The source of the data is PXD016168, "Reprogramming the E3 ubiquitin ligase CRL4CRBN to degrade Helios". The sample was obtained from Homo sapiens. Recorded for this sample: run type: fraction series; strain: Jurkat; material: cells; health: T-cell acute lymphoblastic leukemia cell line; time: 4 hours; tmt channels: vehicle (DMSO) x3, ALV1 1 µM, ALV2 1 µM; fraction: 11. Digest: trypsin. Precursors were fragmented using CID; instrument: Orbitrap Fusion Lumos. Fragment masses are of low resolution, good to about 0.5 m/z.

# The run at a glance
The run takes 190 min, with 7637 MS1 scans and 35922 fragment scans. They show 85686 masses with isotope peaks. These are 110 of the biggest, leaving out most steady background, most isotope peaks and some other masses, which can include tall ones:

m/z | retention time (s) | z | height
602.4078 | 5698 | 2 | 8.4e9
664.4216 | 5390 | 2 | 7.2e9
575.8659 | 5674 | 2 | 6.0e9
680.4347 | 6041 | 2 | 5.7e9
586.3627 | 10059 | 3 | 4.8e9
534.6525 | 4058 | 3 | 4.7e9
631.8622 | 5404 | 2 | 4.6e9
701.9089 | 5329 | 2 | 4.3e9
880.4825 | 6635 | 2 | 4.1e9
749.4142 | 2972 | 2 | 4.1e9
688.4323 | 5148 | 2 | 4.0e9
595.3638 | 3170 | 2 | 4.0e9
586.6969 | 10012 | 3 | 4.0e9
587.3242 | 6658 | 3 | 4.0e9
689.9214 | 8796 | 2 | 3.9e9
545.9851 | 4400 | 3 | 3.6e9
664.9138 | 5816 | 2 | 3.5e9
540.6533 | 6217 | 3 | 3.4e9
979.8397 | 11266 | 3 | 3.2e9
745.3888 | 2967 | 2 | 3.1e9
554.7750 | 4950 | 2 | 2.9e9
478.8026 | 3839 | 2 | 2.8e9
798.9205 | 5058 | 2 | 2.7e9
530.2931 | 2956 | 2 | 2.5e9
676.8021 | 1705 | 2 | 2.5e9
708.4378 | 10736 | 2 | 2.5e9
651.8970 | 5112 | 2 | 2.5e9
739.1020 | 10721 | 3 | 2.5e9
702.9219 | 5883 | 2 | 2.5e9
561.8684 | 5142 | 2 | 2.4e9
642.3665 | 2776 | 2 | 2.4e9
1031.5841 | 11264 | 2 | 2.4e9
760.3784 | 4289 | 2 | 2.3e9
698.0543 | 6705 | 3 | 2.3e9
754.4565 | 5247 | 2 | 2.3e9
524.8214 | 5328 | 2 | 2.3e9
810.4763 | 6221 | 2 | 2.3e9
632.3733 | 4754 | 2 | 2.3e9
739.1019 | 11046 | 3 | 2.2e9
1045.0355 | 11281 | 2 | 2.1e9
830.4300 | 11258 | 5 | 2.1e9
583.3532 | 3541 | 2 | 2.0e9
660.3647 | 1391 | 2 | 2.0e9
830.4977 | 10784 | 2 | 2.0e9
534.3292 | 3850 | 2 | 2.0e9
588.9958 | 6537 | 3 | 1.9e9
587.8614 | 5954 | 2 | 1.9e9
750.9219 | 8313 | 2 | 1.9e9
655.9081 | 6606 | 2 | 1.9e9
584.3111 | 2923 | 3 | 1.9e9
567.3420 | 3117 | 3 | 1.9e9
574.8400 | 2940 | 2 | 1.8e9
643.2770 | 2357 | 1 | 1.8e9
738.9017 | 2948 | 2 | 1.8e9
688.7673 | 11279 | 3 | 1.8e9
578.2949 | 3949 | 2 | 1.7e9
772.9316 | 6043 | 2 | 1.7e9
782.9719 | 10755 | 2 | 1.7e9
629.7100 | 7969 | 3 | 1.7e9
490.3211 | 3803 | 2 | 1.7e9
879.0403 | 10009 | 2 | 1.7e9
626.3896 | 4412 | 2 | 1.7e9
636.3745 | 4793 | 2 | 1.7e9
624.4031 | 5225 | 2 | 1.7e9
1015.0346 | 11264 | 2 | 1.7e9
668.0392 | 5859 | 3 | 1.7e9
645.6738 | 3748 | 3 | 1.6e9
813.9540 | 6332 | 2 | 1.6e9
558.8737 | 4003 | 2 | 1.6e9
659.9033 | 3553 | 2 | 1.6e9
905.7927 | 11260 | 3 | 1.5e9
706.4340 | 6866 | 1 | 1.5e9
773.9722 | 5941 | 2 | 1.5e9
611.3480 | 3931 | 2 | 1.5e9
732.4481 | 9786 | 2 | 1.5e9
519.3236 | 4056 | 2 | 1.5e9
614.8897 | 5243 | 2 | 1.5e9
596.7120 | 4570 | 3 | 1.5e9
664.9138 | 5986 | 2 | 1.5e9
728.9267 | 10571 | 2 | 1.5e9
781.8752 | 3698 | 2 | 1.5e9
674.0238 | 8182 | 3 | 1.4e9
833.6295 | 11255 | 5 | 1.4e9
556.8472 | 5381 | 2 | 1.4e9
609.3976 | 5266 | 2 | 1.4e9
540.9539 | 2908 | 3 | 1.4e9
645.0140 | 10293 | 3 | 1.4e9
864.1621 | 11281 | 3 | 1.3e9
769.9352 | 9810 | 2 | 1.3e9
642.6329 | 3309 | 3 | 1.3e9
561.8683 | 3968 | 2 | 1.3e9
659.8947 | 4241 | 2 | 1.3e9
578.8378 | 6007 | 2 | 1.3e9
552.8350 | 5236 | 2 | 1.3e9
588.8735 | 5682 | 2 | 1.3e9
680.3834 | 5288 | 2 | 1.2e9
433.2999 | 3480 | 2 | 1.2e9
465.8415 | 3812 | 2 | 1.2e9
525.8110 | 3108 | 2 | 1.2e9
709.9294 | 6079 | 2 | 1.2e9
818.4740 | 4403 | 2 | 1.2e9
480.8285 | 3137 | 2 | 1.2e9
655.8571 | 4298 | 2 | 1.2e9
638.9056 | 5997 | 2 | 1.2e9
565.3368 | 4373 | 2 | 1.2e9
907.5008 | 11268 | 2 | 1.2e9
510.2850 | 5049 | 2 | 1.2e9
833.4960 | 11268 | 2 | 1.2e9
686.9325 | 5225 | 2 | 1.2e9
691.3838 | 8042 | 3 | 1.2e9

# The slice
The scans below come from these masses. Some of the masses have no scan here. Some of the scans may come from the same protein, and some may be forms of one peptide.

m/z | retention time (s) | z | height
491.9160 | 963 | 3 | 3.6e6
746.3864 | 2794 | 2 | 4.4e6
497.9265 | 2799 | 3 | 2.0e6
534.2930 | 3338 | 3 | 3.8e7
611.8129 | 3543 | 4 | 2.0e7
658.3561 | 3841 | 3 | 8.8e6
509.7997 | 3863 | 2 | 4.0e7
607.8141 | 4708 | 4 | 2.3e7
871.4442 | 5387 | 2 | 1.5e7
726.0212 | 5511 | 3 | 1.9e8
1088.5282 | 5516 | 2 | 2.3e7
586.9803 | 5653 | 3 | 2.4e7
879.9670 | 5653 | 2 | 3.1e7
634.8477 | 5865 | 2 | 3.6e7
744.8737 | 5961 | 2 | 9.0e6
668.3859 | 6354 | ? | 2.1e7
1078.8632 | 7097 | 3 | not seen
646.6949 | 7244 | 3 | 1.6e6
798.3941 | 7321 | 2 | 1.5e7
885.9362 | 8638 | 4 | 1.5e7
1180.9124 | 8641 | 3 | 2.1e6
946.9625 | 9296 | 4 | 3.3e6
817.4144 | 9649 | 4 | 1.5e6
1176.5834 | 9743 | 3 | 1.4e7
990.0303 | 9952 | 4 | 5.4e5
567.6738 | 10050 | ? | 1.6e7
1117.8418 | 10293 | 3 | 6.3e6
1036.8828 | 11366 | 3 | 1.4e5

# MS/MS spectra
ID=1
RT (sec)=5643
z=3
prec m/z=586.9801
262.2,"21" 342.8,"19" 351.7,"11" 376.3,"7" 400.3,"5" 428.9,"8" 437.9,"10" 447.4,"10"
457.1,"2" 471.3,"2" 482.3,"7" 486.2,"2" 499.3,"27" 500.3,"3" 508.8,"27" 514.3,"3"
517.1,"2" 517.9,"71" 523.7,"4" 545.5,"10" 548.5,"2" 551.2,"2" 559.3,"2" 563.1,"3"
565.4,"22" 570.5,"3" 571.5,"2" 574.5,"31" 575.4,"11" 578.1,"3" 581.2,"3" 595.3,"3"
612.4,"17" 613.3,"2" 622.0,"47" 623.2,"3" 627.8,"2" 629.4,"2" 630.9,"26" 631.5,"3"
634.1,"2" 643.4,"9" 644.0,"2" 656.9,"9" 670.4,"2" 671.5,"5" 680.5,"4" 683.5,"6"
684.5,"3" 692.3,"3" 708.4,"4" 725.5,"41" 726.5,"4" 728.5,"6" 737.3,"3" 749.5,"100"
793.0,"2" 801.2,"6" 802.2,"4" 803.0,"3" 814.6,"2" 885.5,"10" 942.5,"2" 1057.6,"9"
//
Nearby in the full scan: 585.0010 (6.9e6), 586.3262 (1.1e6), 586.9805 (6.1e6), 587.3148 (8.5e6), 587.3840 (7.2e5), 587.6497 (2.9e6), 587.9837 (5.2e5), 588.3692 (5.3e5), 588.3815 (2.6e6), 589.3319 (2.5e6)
First choice: GDINVLLC[Carbamidomethyl]GDPGTAK[TMT6plex], 99%
From: DNA replication licensing factor MCM2 (MCM2, P49736)
What each peak is:
351.7  y5^2
376.3  y1
400.3  b4
428.9  y7-18^2
437.9  y7^2
447.4  y2
482.3  b5-17
499.3  b5
500.3  b5 iso1
508.8  y8-18^2
517.9  y8^2
548.5  y3
565.4  y9-18^2
574.5  y9^2
578.1  b11^2
595.3  b6-17
612.4  b6
613.3  b6 iso1
622.0  y10-18^2
630.9  y10^2
656.9  b13^2
671.5  y11-18^2
680.5  y11^2
683.5  b14-18^2
692.3  b14^2
708.4  b7-17
725.5  b7
726.5  b7 iso1
728.5  y12-18^2
885.5  b8
942.5  b9
1057.6  b10

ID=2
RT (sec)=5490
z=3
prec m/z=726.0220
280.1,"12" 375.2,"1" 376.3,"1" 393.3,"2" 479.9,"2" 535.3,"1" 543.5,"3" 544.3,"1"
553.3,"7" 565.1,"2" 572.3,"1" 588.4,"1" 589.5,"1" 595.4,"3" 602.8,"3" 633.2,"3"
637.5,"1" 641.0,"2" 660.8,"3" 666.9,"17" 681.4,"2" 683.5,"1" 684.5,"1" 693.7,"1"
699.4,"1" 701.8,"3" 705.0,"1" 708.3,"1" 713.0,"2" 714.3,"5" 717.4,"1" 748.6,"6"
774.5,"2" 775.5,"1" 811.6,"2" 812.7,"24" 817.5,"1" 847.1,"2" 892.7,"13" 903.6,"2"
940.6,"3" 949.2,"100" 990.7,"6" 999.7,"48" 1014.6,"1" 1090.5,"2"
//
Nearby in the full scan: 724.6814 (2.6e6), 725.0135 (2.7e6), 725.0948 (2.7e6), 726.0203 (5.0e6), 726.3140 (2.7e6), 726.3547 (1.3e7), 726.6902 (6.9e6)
First choice: [TMT6plex]-ITVPGNFQGHSGAQC[Carbamidomethyl]ITC[Carbamidomethyl], 99%
From: FACT complex subunit SSRP1 (SSRP1, Q08945)
What each peak is:
280.1  y2
543.5  b3
544.3  b3 iso1
553.3  y4
681.4  y5
748.6  b13^2
812.7  b14^2
892.7  b15^2
949.2  b16^2
990.7  b17-18^2
999.7  b17^2
1090.5  y10

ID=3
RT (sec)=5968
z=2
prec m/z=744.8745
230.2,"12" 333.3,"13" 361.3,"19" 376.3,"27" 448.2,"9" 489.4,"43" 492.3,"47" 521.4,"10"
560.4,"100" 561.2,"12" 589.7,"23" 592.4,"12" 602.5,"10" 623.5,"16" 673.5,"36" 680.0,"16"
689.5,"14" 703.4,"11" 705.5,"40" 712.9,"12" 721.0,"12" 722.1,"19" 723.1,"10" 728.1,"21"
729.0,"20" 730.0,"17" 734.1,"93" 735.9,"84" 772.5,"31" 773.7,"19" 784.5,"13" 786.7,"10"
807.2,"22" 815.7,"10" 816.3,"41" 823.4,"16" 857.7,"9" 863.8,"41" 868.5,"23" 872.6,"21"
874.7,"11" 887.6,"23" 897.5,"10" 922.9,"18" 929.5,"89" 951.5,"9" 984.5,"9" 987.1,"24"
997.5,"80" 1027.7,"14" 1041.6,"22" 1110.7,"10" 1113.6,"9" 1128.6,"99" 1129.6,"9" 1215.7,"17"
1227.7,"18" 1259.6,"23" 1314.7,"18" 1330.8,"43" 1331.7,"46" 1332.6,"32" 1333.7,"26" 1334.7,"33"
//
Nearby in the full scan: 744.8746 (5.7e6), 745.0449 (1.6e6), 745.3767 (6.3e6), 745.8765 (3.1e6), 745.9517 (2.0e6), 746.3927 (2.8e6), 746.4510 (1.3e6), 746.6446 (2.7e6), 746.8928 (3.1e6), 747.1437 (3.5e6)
First choice: [TMT6plex]-MSGSLYEMVSR, 99%
From: FACT complex subunit SSRP1 (SSRP1, Q08945)
What each peak is:
333.3  a1
361.3  b1 or y3
448.2  b2
492.3  y4
521.4  y9^2
592.4  b4
705.5  b5
735.9  p-18^2
784.5  y6
868.5  b6
897.5  y7
984.5  y8
997.5  b7
1041.6  y9
1128.6  y10
1129.6  y10 iso1
1227.7  b9
1314.7  b10

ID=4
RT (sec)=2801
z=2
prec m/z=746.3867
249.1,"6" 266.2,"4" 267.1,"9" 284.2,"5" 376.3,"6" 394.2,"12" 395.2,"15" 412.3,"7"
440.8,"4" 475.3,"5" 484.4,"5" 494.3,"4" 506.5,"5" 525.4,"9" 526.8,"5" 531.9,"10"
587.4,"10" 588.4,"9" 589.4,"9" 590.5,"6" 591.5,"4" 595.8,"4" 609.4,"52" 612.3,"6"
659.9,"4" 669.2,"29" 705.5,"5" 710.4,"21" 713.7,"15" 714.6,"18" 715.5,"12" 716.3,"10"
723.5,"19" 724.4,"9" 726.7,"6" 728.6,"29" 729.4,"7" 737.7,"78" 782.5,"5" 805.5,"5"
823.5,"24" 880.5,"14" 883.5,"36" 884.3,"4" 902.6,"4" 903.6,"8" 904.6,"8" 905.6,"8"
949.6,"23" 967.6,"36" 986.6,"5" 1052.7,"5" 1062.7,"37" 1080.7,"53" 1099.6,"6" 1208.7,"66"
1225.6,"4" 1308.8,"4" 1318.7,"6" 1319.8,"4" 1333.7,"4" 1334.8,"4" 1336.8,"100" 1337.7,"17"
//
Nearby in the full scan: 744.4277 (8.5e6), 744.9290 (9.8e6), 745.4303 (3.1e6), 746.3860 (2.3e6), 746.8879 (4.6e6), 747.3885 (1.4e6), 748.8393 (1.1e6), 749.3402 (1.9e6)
First choice: [TMT6plex]-YTDTLGSIQQH, 99%
From: Proto-oncogene vav (VAV1, P15498)
What each peak is:
266.2  y2-18
267.1  y2-17
284.2  y2
394.2  y3-18
395.2  y3-17
412.3  y3
494.3  b2
525.4  y4
609.4  b3
612.3  y5
710.4  b4
737.7  p-18^2
782.5  y7
805.5  b5-18
823.5  b5
880.5  b6
883.5  y8
884.3  y8 iso1
949.6  b7-18
967.6  b7
1052.7  a8
1062.7  b8-18
1080.7  b8
1099.6  y10
1208.7  b9
1308.8  a10
1318.7  b10-18
1336.8  b10
1337.7  b10 iso1

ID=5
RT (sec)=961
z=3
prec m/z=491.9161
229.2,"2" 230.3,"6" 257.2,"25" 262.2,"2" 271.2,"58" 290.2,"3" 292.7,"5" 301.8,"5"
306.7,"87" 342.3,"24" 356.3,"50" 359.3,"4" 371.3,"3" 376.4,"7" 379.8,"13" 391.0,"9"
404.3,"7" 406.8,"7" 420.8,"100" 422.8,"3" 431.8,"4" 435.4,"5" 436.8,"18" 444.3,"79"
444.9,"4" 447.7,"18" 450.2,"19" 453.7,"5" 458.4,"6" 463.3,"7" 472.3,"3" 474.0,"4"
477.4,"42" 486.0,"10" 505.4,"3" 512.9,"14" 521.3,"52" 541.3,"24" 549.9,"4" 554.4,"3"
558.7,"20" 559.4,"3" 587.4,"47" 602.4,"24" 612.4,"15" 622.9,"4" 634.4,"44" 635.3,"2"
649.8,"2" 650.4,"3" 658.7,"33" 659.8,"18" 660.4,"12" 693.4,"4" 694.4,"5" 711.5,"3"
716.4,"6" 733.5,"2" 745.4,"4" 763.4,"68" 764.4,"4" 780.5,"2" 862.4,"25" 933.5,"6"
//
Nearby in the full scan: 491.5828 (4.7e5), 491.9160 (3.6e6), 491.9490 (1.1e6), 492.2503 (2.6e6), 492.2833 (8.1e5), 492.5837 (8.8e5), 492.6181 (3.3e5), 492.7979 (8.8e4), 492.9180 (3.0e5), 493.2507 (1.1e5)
First choice: [TMT6plex]-SSHAVELAC[Carbamidomethyl]RD, 99%
From: Ataxin-10 (ATXN10, Q9UBB4)
What each peak is:
271.2  b3^2
290.2  y2
306.7  b4^2
356.3  b5^2
376.4  a2
404.3  b2
420.8  b6^2
431.8  y7^2
447.7  b10^3
450.2  y3
477.4  b7^2
486.0  p-18^3
512.9  b8^2
521.3  y4
541.3  b3
612.4  b4
634.4  y5
635.3  y5 iso1
693.4  b5-18
711.5  b5
745.4  y6-18
763.4  y6
764.4  y6 iso1
862.4  y7
933.5  y8

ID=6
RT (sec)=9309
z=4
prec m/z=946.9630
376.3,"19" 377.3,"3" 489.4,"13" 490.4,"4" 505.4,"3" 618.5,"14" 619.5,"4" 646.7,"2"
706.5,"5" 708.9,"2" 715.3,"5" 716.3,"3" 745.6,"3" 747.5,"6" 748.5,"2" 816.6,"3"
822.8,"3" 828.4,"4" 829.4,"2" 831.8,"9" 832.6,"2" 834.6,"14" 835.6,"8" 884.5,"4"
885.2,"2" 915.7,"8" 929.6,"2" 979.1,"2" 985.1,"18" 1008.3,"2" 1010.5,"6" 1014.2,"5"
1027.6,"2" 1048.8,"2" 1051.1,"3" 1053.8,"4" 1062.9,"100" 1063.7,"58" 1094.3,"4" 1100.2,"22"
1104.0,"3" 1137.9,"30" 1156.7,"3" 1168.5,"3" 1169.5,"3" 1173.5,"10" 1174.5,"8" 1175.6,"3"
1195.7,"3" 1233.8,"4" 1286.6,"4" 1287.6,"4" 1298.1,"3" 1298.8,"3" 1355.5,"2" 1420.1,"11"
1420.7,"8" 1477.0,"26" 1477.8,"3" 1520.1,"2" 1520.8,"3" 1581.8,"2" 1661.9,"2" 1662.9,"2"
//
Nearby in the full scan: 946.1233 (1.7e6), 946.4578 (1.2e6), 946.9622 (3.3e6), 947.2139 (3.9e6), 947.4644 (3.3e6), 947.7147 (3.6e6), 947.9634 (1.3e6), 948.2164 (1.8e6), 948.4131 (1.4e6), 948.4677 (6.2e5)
First choice: none found

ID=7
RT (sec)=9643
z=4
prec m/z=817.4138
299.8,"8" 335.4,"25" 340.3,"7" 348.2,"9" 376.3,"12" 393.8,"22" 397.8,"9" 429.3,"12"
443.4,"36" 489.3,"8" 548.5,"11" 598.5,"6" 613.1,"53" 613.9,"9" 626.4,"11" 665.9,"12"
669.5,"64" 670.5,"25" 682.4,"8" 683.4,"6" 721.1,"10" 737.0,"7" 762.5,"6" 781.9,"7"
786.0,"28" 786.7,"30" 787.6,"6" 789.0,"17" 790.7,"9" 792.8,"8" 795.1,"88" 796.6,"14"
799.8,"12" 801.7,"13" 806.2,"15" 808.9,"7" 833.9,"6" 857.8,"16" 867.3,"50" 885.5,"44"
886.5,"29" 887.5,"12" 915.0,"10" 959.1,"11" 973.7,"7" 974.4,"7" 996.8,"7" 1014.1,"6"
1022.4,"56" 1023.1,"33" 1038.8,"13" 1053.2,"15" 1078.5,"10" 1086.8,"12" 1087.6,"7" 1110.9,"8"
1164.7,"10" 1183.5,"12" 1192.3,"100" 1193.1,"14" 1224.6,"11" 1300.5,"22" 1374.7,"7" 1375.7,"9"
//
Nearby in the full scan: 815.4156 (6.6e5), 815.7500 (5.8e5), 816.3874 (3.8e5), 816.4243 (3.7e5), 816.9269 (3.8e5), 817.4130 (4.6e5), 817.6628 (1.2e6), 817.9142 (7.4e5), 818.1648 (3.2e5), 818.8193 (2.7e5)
First choice: no peptide assigned

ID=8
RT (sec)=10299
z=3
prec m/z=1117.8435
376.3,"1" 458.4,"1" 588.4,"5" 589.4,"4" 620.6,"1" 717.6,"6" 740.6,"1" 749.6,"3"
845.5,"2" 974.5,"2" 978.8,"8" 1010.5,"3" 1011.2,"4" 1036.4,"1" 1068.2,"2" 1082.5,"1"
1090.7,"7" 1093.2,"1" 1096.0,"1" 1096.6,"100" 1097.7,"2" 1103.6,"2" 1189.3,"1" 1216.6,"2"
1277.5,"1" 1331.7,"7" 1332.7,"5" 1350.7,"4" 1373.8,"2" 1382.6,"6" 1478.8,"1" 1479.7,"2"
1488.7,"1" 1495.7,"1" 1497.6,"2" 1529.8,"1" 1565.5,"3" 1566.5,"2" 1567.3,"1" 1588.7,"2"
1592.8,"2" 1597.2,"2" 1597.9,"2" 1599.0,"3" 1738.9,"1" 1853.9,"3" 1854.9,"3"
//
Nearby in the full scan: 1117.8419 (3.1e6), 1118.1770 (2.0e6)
First choice: [TMT6plex]-DQDEQEELDFLFDEEMEQM[Oxidation]DGRK[TMT6plex] as its M+1 isotope, 50% or [TMT6plex]-DQDEQEELDFLFDEEM[Oxidation]EQMDGRK[TMT6plex] as its M+1 isotope, 45%
From: La-related protein 1 (LARP1, Q6PKG0)
What each peak is, taking the likeliest candidate:
588.4  b3
717.6  b4
749.6  y10^2
1010.5  y14^2
1068.2  y15^2
1090.7  y7-18
1331.7  b9
1332.7  b9 iso1
1350.7  y9-18
1382.6  y20^2
1738.9  b12
1853.9  b13

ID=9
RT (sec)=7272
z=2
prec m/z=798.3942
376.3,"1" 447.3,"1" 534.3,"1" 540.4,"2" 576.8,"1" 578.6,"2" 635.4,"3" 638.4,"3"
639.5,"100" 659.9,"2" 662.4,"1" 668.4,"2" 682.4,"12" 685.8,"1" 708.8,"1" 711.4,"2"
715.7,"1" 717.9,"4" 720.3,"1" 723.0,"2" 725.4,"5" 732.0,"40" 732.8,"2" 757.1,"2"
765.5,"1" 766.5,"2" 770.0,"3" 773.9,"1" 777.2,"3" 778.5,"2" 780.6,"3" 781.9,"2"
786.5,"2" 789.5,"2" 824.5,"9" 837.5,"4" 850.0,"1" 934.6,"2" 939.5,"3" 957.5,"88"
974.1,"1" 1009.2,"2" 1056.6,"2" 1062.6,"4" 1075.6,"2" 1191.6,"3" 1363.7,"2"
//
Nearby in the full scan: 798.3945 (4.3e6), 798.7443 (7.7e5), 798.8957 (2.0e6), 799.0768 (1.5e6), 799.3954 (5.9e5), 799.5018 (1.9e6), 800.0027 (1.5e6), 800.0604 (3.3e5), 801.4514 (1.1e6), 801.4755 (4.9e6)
First choice: [TMT6plex]-FYVPPTQEDGVD, 99%
From: FACT complex subunit SSRP1 (SSRP1, Q08945)
What each peak is:
534.3  y5
540.4  b2
639.5  b3
682.4  b10^2
789.5  p-18^2
934.6  b6
939.5  y9-18
957.5  y9
1056.6  y10
1062.6  b7
1191.6  b8
1363.7  b10

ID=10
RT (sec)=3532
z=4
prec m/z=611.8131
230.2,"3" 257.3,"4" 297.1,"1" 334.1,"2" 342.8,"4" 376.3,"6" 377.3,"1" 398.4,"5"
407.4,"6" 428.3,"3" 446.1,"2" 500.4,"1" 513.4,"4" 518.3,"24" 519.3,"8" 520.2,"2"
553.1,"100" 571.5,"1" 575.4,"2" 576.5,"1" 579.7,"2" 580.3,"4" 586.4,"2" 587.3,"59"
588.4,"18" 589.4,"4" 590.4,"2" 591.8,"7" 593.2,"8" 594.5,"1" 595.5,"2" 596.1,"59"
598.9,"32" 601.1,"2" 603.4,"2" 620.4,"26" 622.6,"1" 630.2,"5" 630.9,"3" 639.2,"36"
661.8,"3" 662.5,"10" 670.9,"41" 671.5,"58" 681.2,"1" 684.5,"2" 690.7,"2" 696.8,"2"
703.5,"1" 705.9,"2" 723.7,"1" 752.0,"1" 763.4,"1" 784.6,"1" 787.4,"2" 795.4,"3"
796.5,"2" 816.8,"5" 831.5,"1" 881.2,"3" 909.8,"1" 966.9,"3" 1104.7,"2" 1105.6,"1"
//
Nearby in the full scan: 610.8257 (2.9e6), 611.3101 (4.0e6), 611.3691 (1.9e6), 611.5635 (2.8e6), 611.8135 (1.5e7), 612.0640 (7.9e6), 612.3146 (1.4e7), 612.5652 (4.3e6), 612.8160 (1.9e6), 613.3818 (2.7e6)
First choice: [TMT6plex]-LEDFRVDPPM[Oxidation]GEEGNHK[TMT6plex], 99%
From: La-related protein 1 (LARP1, Q6PKG0)
What each peak is:
257.3  y2^2
342.8  y4^2
376.3  y1
377.3  y1 iso1
407.4  y5^2
513.4  y2
553.1  b7^2
587.3  b3
588.4  b3 iso1
593.2  b8-17^2
620.4  y14^3
670.9  y10^2
684.5  y4
795.4  y5-18
816.8  b12^2
881.2  b13^2

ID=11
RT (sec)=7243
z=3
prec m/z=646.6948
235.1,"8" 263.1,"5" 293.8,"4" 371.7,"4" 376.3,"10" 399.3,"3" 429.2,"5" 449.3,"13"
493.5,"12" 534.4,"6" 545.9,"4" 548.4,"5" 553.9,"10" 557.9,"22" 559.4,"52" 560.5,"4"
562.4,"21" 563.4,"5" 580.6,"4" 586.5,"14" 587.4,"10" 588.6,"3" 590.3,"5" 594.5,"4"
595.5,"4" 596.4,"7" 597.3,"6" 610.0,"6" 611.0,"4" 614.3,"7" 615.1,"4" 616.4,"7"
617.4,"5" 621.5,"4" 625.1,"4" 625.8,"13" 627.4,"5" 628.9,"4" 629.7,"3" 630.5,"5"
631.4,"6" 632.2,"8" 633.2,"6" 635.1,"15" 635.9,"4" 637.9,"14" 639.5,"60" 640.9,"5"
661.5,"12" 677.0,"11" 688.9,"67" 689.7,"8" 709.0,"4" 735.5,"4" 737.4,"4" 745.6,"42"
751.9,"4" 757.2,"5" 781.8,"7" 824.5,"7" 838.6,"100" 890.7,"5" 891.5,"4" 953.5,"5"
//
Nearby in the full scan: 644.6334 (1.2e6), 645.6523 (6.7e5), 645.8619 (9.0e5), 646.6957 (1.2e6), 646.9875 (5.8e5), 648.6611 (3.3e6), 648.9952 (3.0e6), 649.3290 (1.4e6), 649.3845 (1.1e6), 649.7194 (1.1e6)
First choice: YVWLVYEQDRPLK[TMT6plex], 99%
From: Phosphatidylethanolamine-binding protein 1 (PEBP1, P30086)
What each peak is:
263.1  b2
376.3  y1
449.3  b3
493.5  y6^2
557.9  y7^2
559.4  y11^3
562.4  b4
563.4  b4 iso1
586.5  y3
639.5  y8^2
661.5  b5
677.0  b10^2
688.9  y9^2
745.6  y10^2
824.5  b6
838.6  y11^2
953.5  b7

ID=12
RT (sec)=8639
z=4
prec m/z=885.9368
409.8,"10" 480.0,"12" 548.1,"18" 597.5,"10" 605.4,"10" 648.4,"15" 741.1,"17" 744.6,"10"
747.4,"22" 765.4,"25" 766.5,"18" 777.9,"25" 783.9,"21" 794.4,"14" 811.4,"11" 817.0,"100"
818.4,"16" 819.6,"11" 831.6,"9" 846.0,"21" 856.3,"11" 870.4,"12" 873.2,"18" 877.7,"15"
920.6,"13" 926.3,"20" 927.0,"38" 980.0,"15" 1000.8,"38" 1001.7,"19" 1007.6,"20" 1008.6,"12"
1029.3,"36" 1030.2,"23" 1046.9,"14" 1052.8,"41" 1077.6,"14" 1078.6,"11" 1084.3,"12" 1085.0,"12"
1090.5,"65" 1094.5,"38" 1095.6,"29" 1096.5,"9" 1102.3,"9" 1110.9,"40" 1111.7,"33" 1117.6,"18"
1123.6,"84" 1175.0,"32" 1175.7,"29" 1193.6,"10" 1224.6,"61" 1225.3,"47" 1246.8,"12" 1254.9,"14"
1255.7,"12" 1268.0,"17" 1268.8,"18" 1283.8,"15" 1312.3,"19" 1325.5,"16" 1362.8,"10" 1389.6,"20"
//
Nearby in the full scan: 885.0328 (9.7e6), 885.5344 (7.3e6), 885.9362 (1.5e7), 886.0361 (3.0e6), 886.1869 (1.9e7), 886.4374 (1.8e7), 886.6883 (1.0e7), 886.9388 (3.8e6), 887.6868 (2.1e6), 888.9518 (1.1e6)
First choice: [TMT6plex]-FVTAVATGGPDNQVHFEGYQVSNQC[Carbamidomethyl]M[Oxidation]ALVR, 90%
From: Nuclear protein localization protein 4 homolog (NPLOC4, Q8TAT6)
What each peak is:
548.1  y9^2
597.5  y10^2
605.4  y5
648.4  b4
747.4  b5 or y6-18
765.4  y6
818.4  b6
927.0  b16-18^2
1000.8  b17^2
1007.6  y8
1008.6  y8 iso1
1029.3  b18^2
1077.6  y9-17
1078.6  y9-17 iso1
1094.5  y9
1095.6  y9 iso1
1110.9  b19^2
1175.0  b20^2
1175.7  y10-18
1193.6  y10
1224.6  b21^2
1254.9  y21^2
1268.0  b22^2

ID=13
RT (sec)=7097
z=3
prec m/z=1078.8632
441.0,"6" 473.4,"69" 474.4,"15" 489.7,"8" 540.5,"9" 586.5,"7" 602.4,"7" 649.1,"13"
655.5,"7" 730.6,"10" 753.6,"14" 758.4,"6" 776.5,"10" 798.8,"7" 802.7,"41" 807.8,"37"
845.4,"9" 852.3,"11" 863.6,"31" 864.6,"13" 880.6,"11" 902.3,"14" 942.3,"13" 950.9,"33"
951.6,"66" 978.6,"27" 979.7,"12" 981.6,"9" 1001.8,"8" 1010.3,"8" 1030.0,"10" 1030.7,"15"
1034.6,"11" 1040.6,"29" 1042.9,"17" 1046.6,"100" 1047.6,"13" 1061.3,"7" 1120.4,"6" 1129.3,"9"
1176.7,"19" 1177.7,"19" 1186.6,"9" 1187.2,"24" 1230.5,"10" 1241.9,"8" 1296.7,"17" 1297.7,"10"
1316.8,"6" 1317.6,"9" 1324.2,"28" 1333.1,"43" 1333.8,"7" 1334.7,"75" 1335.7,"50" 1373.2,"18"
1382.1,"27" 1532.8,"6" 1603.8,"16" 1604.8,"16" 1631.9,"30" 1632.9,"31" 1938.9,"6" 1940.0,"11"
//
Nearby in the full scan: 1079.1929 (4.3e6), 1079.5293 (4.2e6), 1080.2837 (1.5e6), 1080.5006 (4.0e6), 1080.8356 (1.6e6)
First choice: [TMT6plex]-TASISSSPSEGTPTVGSYGC[Carbamidomethyl]TPQS[Phospho]LPK[TMT6plex], 98%
From: La-related protein 1 (LARP1, Q6PKG0)
What each peak is:
441.0  y6-98^2
473.4  y2
474.4  y2 iso1
489.7  y6^2
540.5  y7^2
586.5  y3
602.4  b4
649.1  y9^2
655.5  y4-98
730.6  y10^2
753.6  y12-98^2 or y4
776.5  b6
802.7  y12^2
852.3  y13^2
863.6  b7
864.6  b7 iso1
880.6  y6-98
902.3  y15-98^2 or y14^2
950.9  y15^2
978.6  y6
979.7  y6 iso1
981.6  y7-98
1001.8  y16^2
1030.0  y17^2
1046.6  p-98^3
1120.4  b21-18^2
1129.3  b21^2 or y19-18^2
1176.7  b10
1177.7  b22^2 or y20-18^2
1186.6  y20^2
1230.5  y21^2
1241.9  b23^2
1296.7  y9
1297.7  y9 iso1
1334.7  b12
1335.7  b12 iso1
1382.1  b25^2
1532.8  b14
1603.8  y12
1604.8  y12 iso1
1631.9  b15
1632.9  b15 iso1
1938.9  b18

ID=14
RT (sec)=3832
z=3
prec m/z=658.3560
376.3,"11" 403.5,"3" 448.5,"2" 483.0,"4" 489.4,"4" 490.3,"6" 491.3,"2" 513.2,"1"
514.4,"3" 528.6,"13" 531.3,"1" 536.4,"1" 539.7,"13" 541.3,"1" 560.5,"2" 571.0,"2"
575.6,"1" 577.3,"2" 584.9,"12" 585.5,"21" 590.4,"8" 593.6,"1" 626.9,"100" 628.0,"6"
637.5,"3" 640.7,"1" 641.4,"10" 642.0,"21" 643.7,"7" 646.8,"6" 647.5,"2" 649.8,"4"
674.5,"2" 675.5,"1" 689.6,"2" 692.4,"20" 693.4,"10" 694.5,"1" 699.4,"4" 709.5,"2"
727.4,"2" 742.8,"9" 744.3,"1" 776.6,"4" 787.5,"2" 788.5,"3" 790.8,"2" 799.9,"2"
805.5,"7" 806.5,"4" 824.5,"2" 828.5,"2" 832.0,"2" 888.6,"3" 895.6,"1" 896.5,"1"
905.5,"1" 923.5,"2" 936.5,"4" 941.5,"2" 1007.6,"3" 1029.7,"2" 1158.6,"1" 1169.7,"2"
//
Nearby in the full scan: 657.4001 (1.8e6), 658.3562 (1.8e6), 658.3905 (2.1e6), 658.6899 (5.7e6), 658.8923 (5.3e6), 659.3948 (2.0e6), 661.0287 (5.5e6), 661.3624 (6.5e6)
First choice: [TMT6plex]-HTLDGAAC[Carbamidomethyl]LLN[Deamidated]SNK[TMT6plex], 85% or [TMT6plex]-HTLDGAAC[Carbamidomethyl]LLNSN[Deamidated]K[TMT6plex], 10%
From: MOB-like protein phocein (MOB4, Q9Y3A3)
What each peak is, taking the likeliest candidate:
376.3  y1
403.5  y5^2
448.5  b7^2
490.3  y2
491.3  y2 iso1
528.6  b8^2
539.7  y7^2
584.9  b9^2
641.4  b10^2
692.4  y4
693.4  y4 iso1
742.8  b12^2
788.5  y5-17
805.5  y5

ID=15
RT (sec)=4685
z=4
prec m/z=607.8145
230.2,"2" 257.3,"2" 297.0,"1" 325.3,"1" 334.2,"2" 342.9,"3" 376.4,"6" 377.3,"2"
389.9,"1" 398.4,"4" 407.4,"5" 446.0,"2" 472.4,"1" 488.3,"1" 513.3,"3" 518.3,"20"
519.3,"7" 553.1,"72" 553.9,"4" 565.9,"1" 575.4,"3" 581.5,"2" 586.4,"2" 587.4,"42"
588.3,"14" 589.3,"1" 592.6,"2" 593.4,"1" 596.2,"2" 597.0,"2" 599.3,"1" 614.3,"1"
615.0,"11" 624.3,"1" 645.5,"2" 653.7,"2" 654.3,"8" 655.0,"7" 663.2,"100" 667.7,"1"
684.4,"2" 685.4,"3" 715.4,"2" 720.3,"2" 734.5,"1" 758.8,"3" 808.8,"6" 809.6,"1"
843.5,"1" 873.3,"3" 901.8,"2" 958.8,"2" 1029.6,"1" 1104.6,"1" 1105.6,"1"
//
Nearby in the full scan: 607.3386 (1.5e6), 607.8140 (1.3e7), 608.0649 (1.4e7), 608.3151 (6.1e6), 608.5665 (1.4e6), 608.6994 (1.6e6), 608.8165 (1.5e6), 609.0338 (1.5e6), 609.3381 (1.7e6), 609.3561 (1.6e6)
Against scan 10, this peptide measures about 15.99 Da lighter. Recurring here: that scan's b3, b7^2, y1, y2, y4^2 and y5^2. Moved by the same mass, divided by the ion's charge: that scan's b12^2 to 808.8, y10^2 to 663.2.
First choice: [TMT6plex]-LEDFRVDPPMGEEGNHK[TMT6plex], 99%
From: La-related protein 1 (LARP1, Q6PKG0)
What each peak is:
342.9  y4^2
376.4  y1
377.3  y1 iso1
407.4  y5^2
446.0  b5^2
513.3  y2
553.1  b7^2
587.4  b3
588.3  b3 iso1
663.2  y10^2
808.8  b12^2
958.8  b15^2

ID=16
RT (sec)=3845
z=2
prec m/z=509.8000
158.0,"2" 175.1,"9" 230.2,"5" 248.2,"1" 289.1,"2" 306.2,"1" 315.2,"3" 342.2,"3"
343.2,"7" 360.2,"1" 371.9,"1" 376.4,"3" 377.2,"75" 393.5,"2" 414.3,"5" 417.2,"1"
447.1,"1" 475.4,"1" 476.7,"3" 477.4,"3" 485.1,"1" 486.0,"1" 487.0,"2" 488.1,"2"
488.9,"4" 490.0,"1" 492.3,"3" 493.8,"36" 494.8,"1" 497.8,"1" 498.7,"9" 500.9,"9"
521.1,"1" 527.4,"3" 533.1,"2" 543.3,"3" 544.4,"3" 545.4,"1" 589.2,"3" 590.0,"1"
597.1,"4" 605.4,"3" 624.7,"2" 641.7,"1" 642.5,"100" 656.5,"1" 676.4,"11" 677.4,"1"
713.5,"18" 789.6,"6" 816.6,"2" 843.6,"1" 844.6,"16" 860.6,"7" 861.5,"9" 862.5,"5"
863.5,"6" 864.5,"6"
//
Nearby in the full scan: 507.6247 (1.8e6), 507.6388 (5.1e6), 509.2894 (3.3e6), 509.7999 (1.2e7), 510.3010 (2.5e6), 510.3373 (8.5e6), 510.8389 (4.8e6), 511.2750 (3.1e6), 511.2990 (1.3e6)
First choice: [TMT6plex]-LALDAMR, 99%
From: Proto-oncogene vav (VAV1, P15498)
What each peak is:
175.1  y1
315.2  a1
343.2  b1
377.2  y3
414.3  b2
492.3  y4
500.9  p-18^2
527.4  b3
605.4  y5
642.5  b4
676.4  y6
677.4  y6 iso1
713.5  b5
844.6  b6

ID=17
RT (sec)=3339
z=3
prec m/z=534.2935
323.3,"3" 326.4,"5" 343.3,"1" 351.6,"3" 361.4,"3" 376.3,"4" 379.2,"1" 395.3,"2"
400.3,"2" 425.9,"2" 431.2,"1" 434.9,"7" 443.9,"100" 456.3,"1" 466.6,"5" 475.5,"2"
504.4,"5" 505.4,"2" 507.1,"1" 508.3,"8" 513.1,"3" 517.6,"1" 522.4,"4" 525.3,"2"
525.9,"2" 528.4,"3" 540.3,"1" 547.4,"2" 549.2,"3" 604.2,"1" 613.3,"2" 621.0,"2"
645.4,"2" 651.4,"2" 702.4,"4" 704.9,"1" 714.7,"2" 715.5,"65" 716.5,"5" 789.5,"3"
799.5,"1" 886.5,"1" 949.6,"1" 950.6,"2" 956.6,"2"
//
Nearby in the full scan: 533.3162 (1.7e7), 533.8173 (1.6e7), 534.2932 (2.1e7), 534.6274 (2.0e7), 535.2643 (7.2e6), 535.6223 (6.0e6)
First choice: [TMT6plex]-IISGDPSGHFSVR, 99%
From: Cadherin-4 (CDH4, P55283)
What each peak is:
323.3  y5^2
361.4  y3
395.3  y7^2
434.9  y8-18^2
443.9  y8^2
508.3  y4
525.3  b3-18
645.4  y5
702.4  y6
715.5  b5
716.5  b5 iso1
789.5  y7
886.5  y8
956.6  b8

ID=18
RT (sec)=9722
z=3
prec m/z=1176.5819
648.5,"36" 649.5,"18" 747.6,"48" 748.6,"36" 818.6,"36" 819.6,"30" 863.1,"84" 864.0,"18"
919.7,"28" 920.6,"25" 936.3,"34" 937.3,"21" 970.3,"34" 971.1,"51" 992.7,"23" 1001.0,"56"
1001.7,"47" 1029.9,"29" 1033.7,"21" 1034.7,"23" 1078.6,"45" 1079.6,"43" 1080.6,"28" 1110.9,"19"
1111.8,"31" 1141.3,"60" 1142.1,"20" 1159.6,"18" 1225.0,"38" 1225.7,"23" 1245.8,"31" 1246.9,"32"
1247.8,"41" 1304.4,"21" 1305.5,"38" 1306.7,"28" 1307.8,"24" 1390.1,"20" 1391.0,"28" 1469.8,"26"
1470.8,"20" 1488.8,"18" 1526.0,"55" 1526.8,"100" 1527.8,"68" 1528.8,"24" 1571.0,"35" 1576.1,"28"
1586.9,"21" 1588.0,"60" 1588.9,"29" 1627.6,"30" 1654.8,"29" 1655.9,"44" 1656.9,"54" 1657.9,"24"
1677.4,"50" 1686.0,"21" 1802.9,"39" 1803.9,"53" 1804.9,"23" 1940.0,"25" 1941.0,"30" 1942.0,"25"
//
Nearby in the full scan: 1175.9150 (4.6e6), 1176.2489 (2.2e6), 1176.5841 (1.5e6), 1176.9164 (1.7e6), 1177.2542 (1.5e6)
First choice: [TMT6plex]-FVTAVATGGPDN[Deamidated]QVHFEGYQVSNQC[Carbamidomethyl]MALVR as its M+2 isotope, 45% or [TMT6plex]-FVTAVATGGPDNQ[Deamidated]VHFEGYQVSNQC[Carbamidomethyl]MALVR as its M+2 isotope, 25% or [TMT6plex]-FVTAVATGGPDNQVHFEGYQVSN[Deamidated]QC[Carbamidomethyl]MALVR as its M+2 isotope, 10% or [TMT6plex]-FVTAVATGGPDNQVHFEGYQVSNQ[Deamidated]C[Carbamidomethyl]MALVR as its M+2 isotope, 5%
From: Nuclear protein localization protein 4 homolog (NPLOC4, Q8TAT6)
What each peak is, taking the likeliest candidate:
648.5  b4
649.5  b4 iso1
747.6  b5
818.6  b6
863.1  b15^2
919.7  b7
936.3  b16^2
970.3  y16^2
1001.0  b17^2
1029.9  b18^2
1033.7  b9
1078.6  y9
1141.3  y19^2
1159.6  y10-18
1225.0  b21^2
1245.8  b11
1304.4  y23^2
1488.8  b13
1588.0  b14
1588.9  b14 iso1
1654.8  y14

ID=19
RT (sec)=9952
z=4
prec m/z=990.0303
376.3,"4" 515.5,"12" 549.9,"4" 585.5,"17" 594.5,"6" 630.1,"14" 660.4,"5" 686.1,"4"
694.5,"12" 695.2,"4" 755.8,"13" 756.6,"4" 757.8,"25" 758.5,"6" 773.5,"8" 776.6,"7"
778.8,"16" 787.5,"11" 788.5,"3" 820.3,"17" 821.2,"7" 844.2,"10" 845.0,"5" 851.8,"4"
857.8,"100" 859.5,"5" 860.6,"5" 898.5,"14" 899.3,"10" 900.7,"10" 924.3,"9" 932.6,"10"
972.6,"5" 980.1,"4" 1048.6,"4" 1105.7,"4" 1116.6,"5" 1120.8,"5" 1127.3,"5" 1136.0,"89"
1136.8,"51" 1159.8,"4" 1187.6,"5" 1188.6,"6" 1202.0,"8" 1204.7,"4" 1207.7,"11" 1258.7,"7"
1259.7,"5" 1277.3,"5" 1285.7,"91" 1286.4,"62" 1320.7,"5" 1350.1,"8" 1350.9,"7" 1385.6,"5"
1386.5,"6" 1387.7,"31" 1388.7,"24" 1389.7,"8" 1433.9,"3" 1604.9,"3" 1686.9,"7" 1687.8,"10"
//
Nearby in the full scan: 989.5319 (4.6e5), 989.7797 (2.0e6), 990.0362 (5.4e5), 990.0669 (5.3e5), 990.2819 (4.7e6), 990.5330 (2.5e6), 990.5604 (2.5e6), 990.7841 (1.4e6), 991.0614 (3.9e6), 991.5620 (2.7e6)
First choice: [TMT6plex]-EEEGLANGSAAEPAMPNTYGVEPLPQ[Deamidated]EVLK[TMT6plex]K[TMT6plex], 45% or [TMT6plex]-EEEGLANGSAAEPAMPNTYGVEPLPQEVLK[TMT6plex]K[TMT6plex] as its M+1 isotope, 35% or [TMT6plex]-EEEGLANGSAAEPAMPN[Deamidated]TYGVEPLPQEVLK[TMT6plex]K[TMT6plex], 5%
From: DNA replication licensing factor MCM2 (MCM2, P49736)
What each peak is, taking the likeliest candidate:
376.3  y1
515.5  b8^2
630.1  b11^2
694.5  b12^2
757.8  y16^3
787.5  b5
788.5  b5 iso1
844.2  b15^2
857.8  y19^3
898.5  y12^2
900.7  y20^3
924.3  y21^3
972.6  b7
980.1  y13^2
1116.6  b9
1127.3  y16-18^2
1136.0  y16^2
1187.6  b10
1202.0  y17^2
1258.7  b11
1259.7  b11 iso1
1285.7  y19^2
1350.1  y20^2
1385.6  y21^2
1387.7  b12
1388.7  b12 iso1
1686.9  b15

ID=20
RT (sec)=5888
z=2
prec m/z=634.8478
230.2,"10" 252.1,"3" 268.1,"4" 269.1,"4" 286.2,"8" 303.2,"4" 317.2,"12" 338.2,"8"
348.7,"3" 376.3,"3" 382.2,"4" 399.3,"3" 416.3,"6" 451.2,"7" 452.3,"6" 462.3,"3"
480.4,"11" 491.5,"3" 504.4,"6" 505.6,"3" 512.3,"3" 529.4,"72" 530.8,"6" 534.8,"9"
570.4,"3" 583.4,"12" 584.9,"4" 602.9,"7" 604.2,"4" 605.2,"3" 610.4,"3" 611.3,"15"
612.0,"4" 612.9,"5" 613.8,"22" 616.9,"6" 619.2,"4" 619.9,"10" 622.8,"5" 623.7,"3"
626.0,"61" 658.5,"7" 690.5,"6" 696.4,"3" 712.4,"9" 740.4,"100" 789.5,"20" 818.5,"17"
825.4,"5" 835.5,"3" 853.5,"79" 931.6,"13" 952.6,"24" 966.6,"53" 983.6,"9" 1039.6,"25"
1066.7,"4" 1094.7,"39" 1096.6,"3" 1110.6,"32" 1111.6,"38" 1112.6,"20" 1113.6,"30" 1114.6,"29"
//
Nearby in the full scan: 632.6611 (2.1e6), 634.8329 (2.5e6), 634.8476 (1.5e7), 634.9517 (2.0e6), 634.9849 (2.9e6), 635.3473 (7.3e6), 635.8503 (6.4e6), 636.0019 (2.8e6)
First choice: [TMT6plex]-SYMELLQR, 99%
From: Protein CIP2A (CIP2A, Q8TCG1)
What each peak is:
286.2  y2-17
303.2  y2
317.2  b1
399.3  y3-17
416.3  y3
462.3  b2-18
480.4  b2
512.3  y4-17
529.4  y4
583.4  a3
611.3  b3
626.0  p-18^2
658.5  y5
712.4  a4
740.4  b4
789.5  y6
835.5  b5-18
853.5  b5
952.6  y7
966.6  b6
1066.7  a7
1094.7  b7

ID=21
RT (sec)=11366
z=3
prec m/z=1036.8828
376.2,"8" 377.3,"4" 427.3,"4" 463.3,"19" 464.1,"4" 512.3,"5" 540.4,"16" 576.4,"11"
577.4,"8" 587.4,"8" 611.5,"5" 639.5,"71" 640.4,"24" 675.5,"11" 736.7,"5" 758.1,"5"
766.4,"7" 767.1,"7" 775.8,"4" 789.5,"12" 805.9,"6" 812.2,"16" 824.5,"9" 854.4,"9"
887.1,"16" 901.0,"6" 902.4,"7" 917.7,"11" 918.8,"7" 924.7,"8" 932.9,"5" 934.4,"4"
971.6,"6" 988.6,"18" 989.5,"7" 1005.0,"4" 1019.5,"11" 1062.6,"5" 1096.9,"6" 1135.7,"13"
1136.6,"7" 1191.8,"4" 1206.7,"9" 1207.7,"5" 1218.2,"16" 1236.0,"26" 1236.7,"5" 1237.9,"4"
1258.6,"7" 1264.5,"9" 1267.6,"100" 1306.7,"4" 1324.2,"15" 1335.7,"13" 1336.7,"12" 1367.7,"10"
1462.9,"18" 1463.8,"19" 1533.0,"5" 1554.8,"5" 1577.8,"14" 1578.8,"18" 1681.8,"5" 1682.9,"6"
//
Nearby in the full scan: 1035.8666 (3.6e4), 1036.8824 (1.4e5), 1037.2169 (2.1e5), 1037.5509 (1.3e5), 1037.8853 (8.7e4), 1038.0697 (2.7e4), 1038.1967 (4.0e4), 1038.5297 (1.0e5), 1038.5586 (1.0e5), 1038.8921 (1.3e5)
Against scan 9, this peptide measures about 1512.85 Da heavier. Shared peaks include that scan's b2, b3 and b7.
First choice: [TMT6plex]-FYVPPTQEDGVDPVEAFAQNVLSK[TMT6plex], 99%
From: FACT complex subunit SSRP1 (SSRP1, Q08945)
What each peak is:
376.2  y1
463.3  y2
512.3  a2
540.4  b2
576.4  y3
611.5  a3
639.5  b3
640.4  b3 iso1
675.5  y4
766.4  y12^2
789.5  y5
917.7  y6
918.8  y6 iso1
971.6  y7-17
988.6  y7
989.5  y7 iso1
1062.6  b7
1135.7  y8
1136.6  y8 iso1
1206.7  y9
1207.7  y9 iso1
1236.0  y21^2
1306.7  b9
1324.2  b22^2
1335.7  a10 or y10
1462.9  b11
1463.8  b11 iso1
1577.8  b12
1578.8  b12 iso1

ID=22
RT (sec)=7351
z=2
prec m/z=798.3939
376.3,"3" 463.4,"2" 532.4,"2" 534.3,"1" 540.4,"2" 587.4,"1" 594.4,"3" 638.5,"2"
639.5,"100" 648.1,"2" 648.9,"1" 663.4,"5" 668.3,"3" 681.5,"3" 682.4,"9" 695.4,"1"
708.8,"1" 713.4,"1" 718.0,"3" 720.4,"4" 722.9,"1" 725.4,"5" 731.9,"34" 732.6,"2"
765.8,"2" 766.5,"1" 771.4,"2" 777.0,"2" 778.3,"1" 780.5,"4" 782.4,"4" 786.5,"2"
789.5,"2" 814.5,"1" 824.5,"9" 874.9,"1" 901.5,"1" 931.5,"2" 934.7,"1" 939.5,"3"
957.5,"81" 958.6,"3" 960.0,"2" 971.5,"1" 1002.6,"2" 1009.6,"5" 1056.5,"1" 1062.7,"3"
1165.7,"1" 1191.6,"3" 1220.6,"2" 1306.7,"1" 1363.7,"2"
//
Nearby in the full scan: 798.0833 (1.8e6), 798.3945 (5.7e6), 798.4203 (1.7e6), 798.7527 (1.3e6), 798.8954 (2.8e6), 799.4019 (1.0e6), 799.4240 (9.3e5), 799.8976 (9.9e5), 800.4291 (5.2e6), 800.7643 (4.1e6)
Same precursor as scan 9. The peaks in common include scan 9's b2, b3, b7, b8, b10, b10^2 and y9.
First choice: [TMT6plex]-FYVPPTQEDGVD, 99%
From: FACT complex subunit SSRP1 (SSRP1, Q08945)
What each peak is:
540.4  b2
639.5  b3
682.4  b10^2
789.5  p-18^2
939.5  y9-18
957.5  y9
958.6  y9 iso1
1062.7  b7
1191.6  b8
1363.7  b10

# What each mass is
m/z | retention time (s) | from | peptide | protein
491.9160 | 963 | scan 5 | [TMT6plex]-SSHAVELAC[Carbamidomethyl]RD | ATXN10
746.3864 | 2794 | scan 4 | [TMT6plex]-YTDTLGSIQQH | VAV1
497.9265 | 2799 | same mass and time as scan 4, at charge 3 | [TMT6plex]-YTDTLGSIQQH | VAV1
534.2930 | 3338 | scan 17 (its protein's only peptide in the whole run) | [TMT6plex]-IISGDPSGHFSVR | CDH4 (rests on one peptide)
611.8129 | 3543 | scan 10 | [TMT6plex]-LEDFRVDPPM[Oxidation]GEEGNHK[TMT6plex] | LARP1
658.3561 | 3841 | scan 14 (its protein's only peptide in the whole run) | [TMT6plex]-HTLDGAAC[Carbamidomethyl]LLN[Deamidated]SNK[TMT6plex] (site uncertain) | MOB4 (rests on one peptide)
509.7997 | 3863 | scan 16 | [TMT6plex]-LALDAMR | VAV1
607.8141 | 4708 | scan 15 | [TMT6plex]-LEDFRVDPPMGEEGNHK[TMT6plex] | LARP1
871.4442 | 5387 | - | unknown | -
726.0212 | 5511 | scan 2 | [TMT6plex]-ITVPGNFQGHSGAQC[Carbamidomethyl]ITC[Carbamidomethyl] | SSRP1
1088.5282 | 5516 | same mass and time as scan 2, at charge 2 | [TMT6plex]-ITVPGNFQGHSGAQC[Carbamidomethyl]ITC[Carbamidomethyl] | SSRP1
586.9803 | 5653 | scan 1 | GDINVLLC[Carbamidomethyl]GDPGTAK[TMT6plex] | MCM2
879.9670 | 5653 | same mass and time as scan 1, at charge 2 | GDINVLLC[Carbamidomethyl]GDPGTAK[TMT6plex] | MCM2
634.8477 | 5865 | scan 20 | [TMT6plex]-SYMELLQR | CIP2A
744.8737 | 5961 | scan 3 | [TMT6plex]-MSGSLYEMVSR | SSRP1
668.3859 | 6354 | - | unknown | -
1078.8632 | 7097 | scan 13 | [TMT6plex]-TASISSSPSEGTPTVGSYGC[Carbamidomethyl]TPQS[Phospho]LPK[TMT6plex] | LARP1
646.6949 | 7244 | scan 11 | YVWLVYEQDRPLK[TMT6plex] | PEBP1
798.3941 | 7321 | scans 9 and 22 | [TMT6plex]-FYVPPTQEDGVD | SSRP1
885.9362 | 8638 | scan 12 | [TMT6plex]-FVTAVATGGPDNQVHFEGYQVSNQC[Carbamidomethyl]M[Oxidation]ALVR | NPLOC4
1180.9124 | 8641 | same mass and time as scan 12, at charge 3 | [TMT6plex]-FVTAVATGGPDNQVHFEGYQVSNQC[Carbamidomethyl]M[Oxidation]ALVR | NPLOC4
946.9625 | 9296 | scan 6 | unknown | -
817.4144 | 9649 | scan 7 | unknown | -
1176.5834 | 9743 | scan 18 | [TMT6plex]-FVTAVATGGPDN[Deamidated]QVHFEGYQVSNQC[Carbamidomethyl]MALVR as its M+2 isotope (uncertain) | NPLOC4
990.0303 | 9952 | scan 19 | [TMT6plex]-EEEGLANGSAAEPAMPNTYGVEPLPQ[Deamidated]EVLK[TMT6plex]K[TMT6plex] (uncertain) | MCM2
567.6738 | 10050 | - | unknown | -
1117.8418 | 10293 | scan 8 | [TMT6plex]-DQDEQEELDFLFDEEMEQM[Oxidation]DGRK[TMT6plex] as its M+1 isotope (site uncertain) | LARP1
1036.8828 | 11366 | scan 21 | [TMT6plex]-FYVPPTQEDGVDPVEAFAQNVLSK[TMT6plex] | SSRP1

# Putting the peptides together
- Scans 1 and 19: 2 peptides of DNA replication licensing factor MCM2 (MCM2, P49736). These scans cover residues 515-529 and 692-722 of its 904 residues.
- Scans 2, 3, 9, 21 and 22: 4 peptides of FACT complex subunit SSRP1 (SSRP1, Q08945). These scans cover residues 165-188, 306-316 and 326-343 of its 709 residues.
- Scans 4 and 16: 2 peptides of Proto-oncogene vav (VAV1, P15498). These scans cover residues 209-219 and 358-364 of its 845 residues.
- Scans 8, 10, 13 and 15: 3 peptides of La-related protein 1 (LARP1, Q6PKG0). These scans cover residues 598-620, 845-871 and 1021-1037 of its 1096 residues.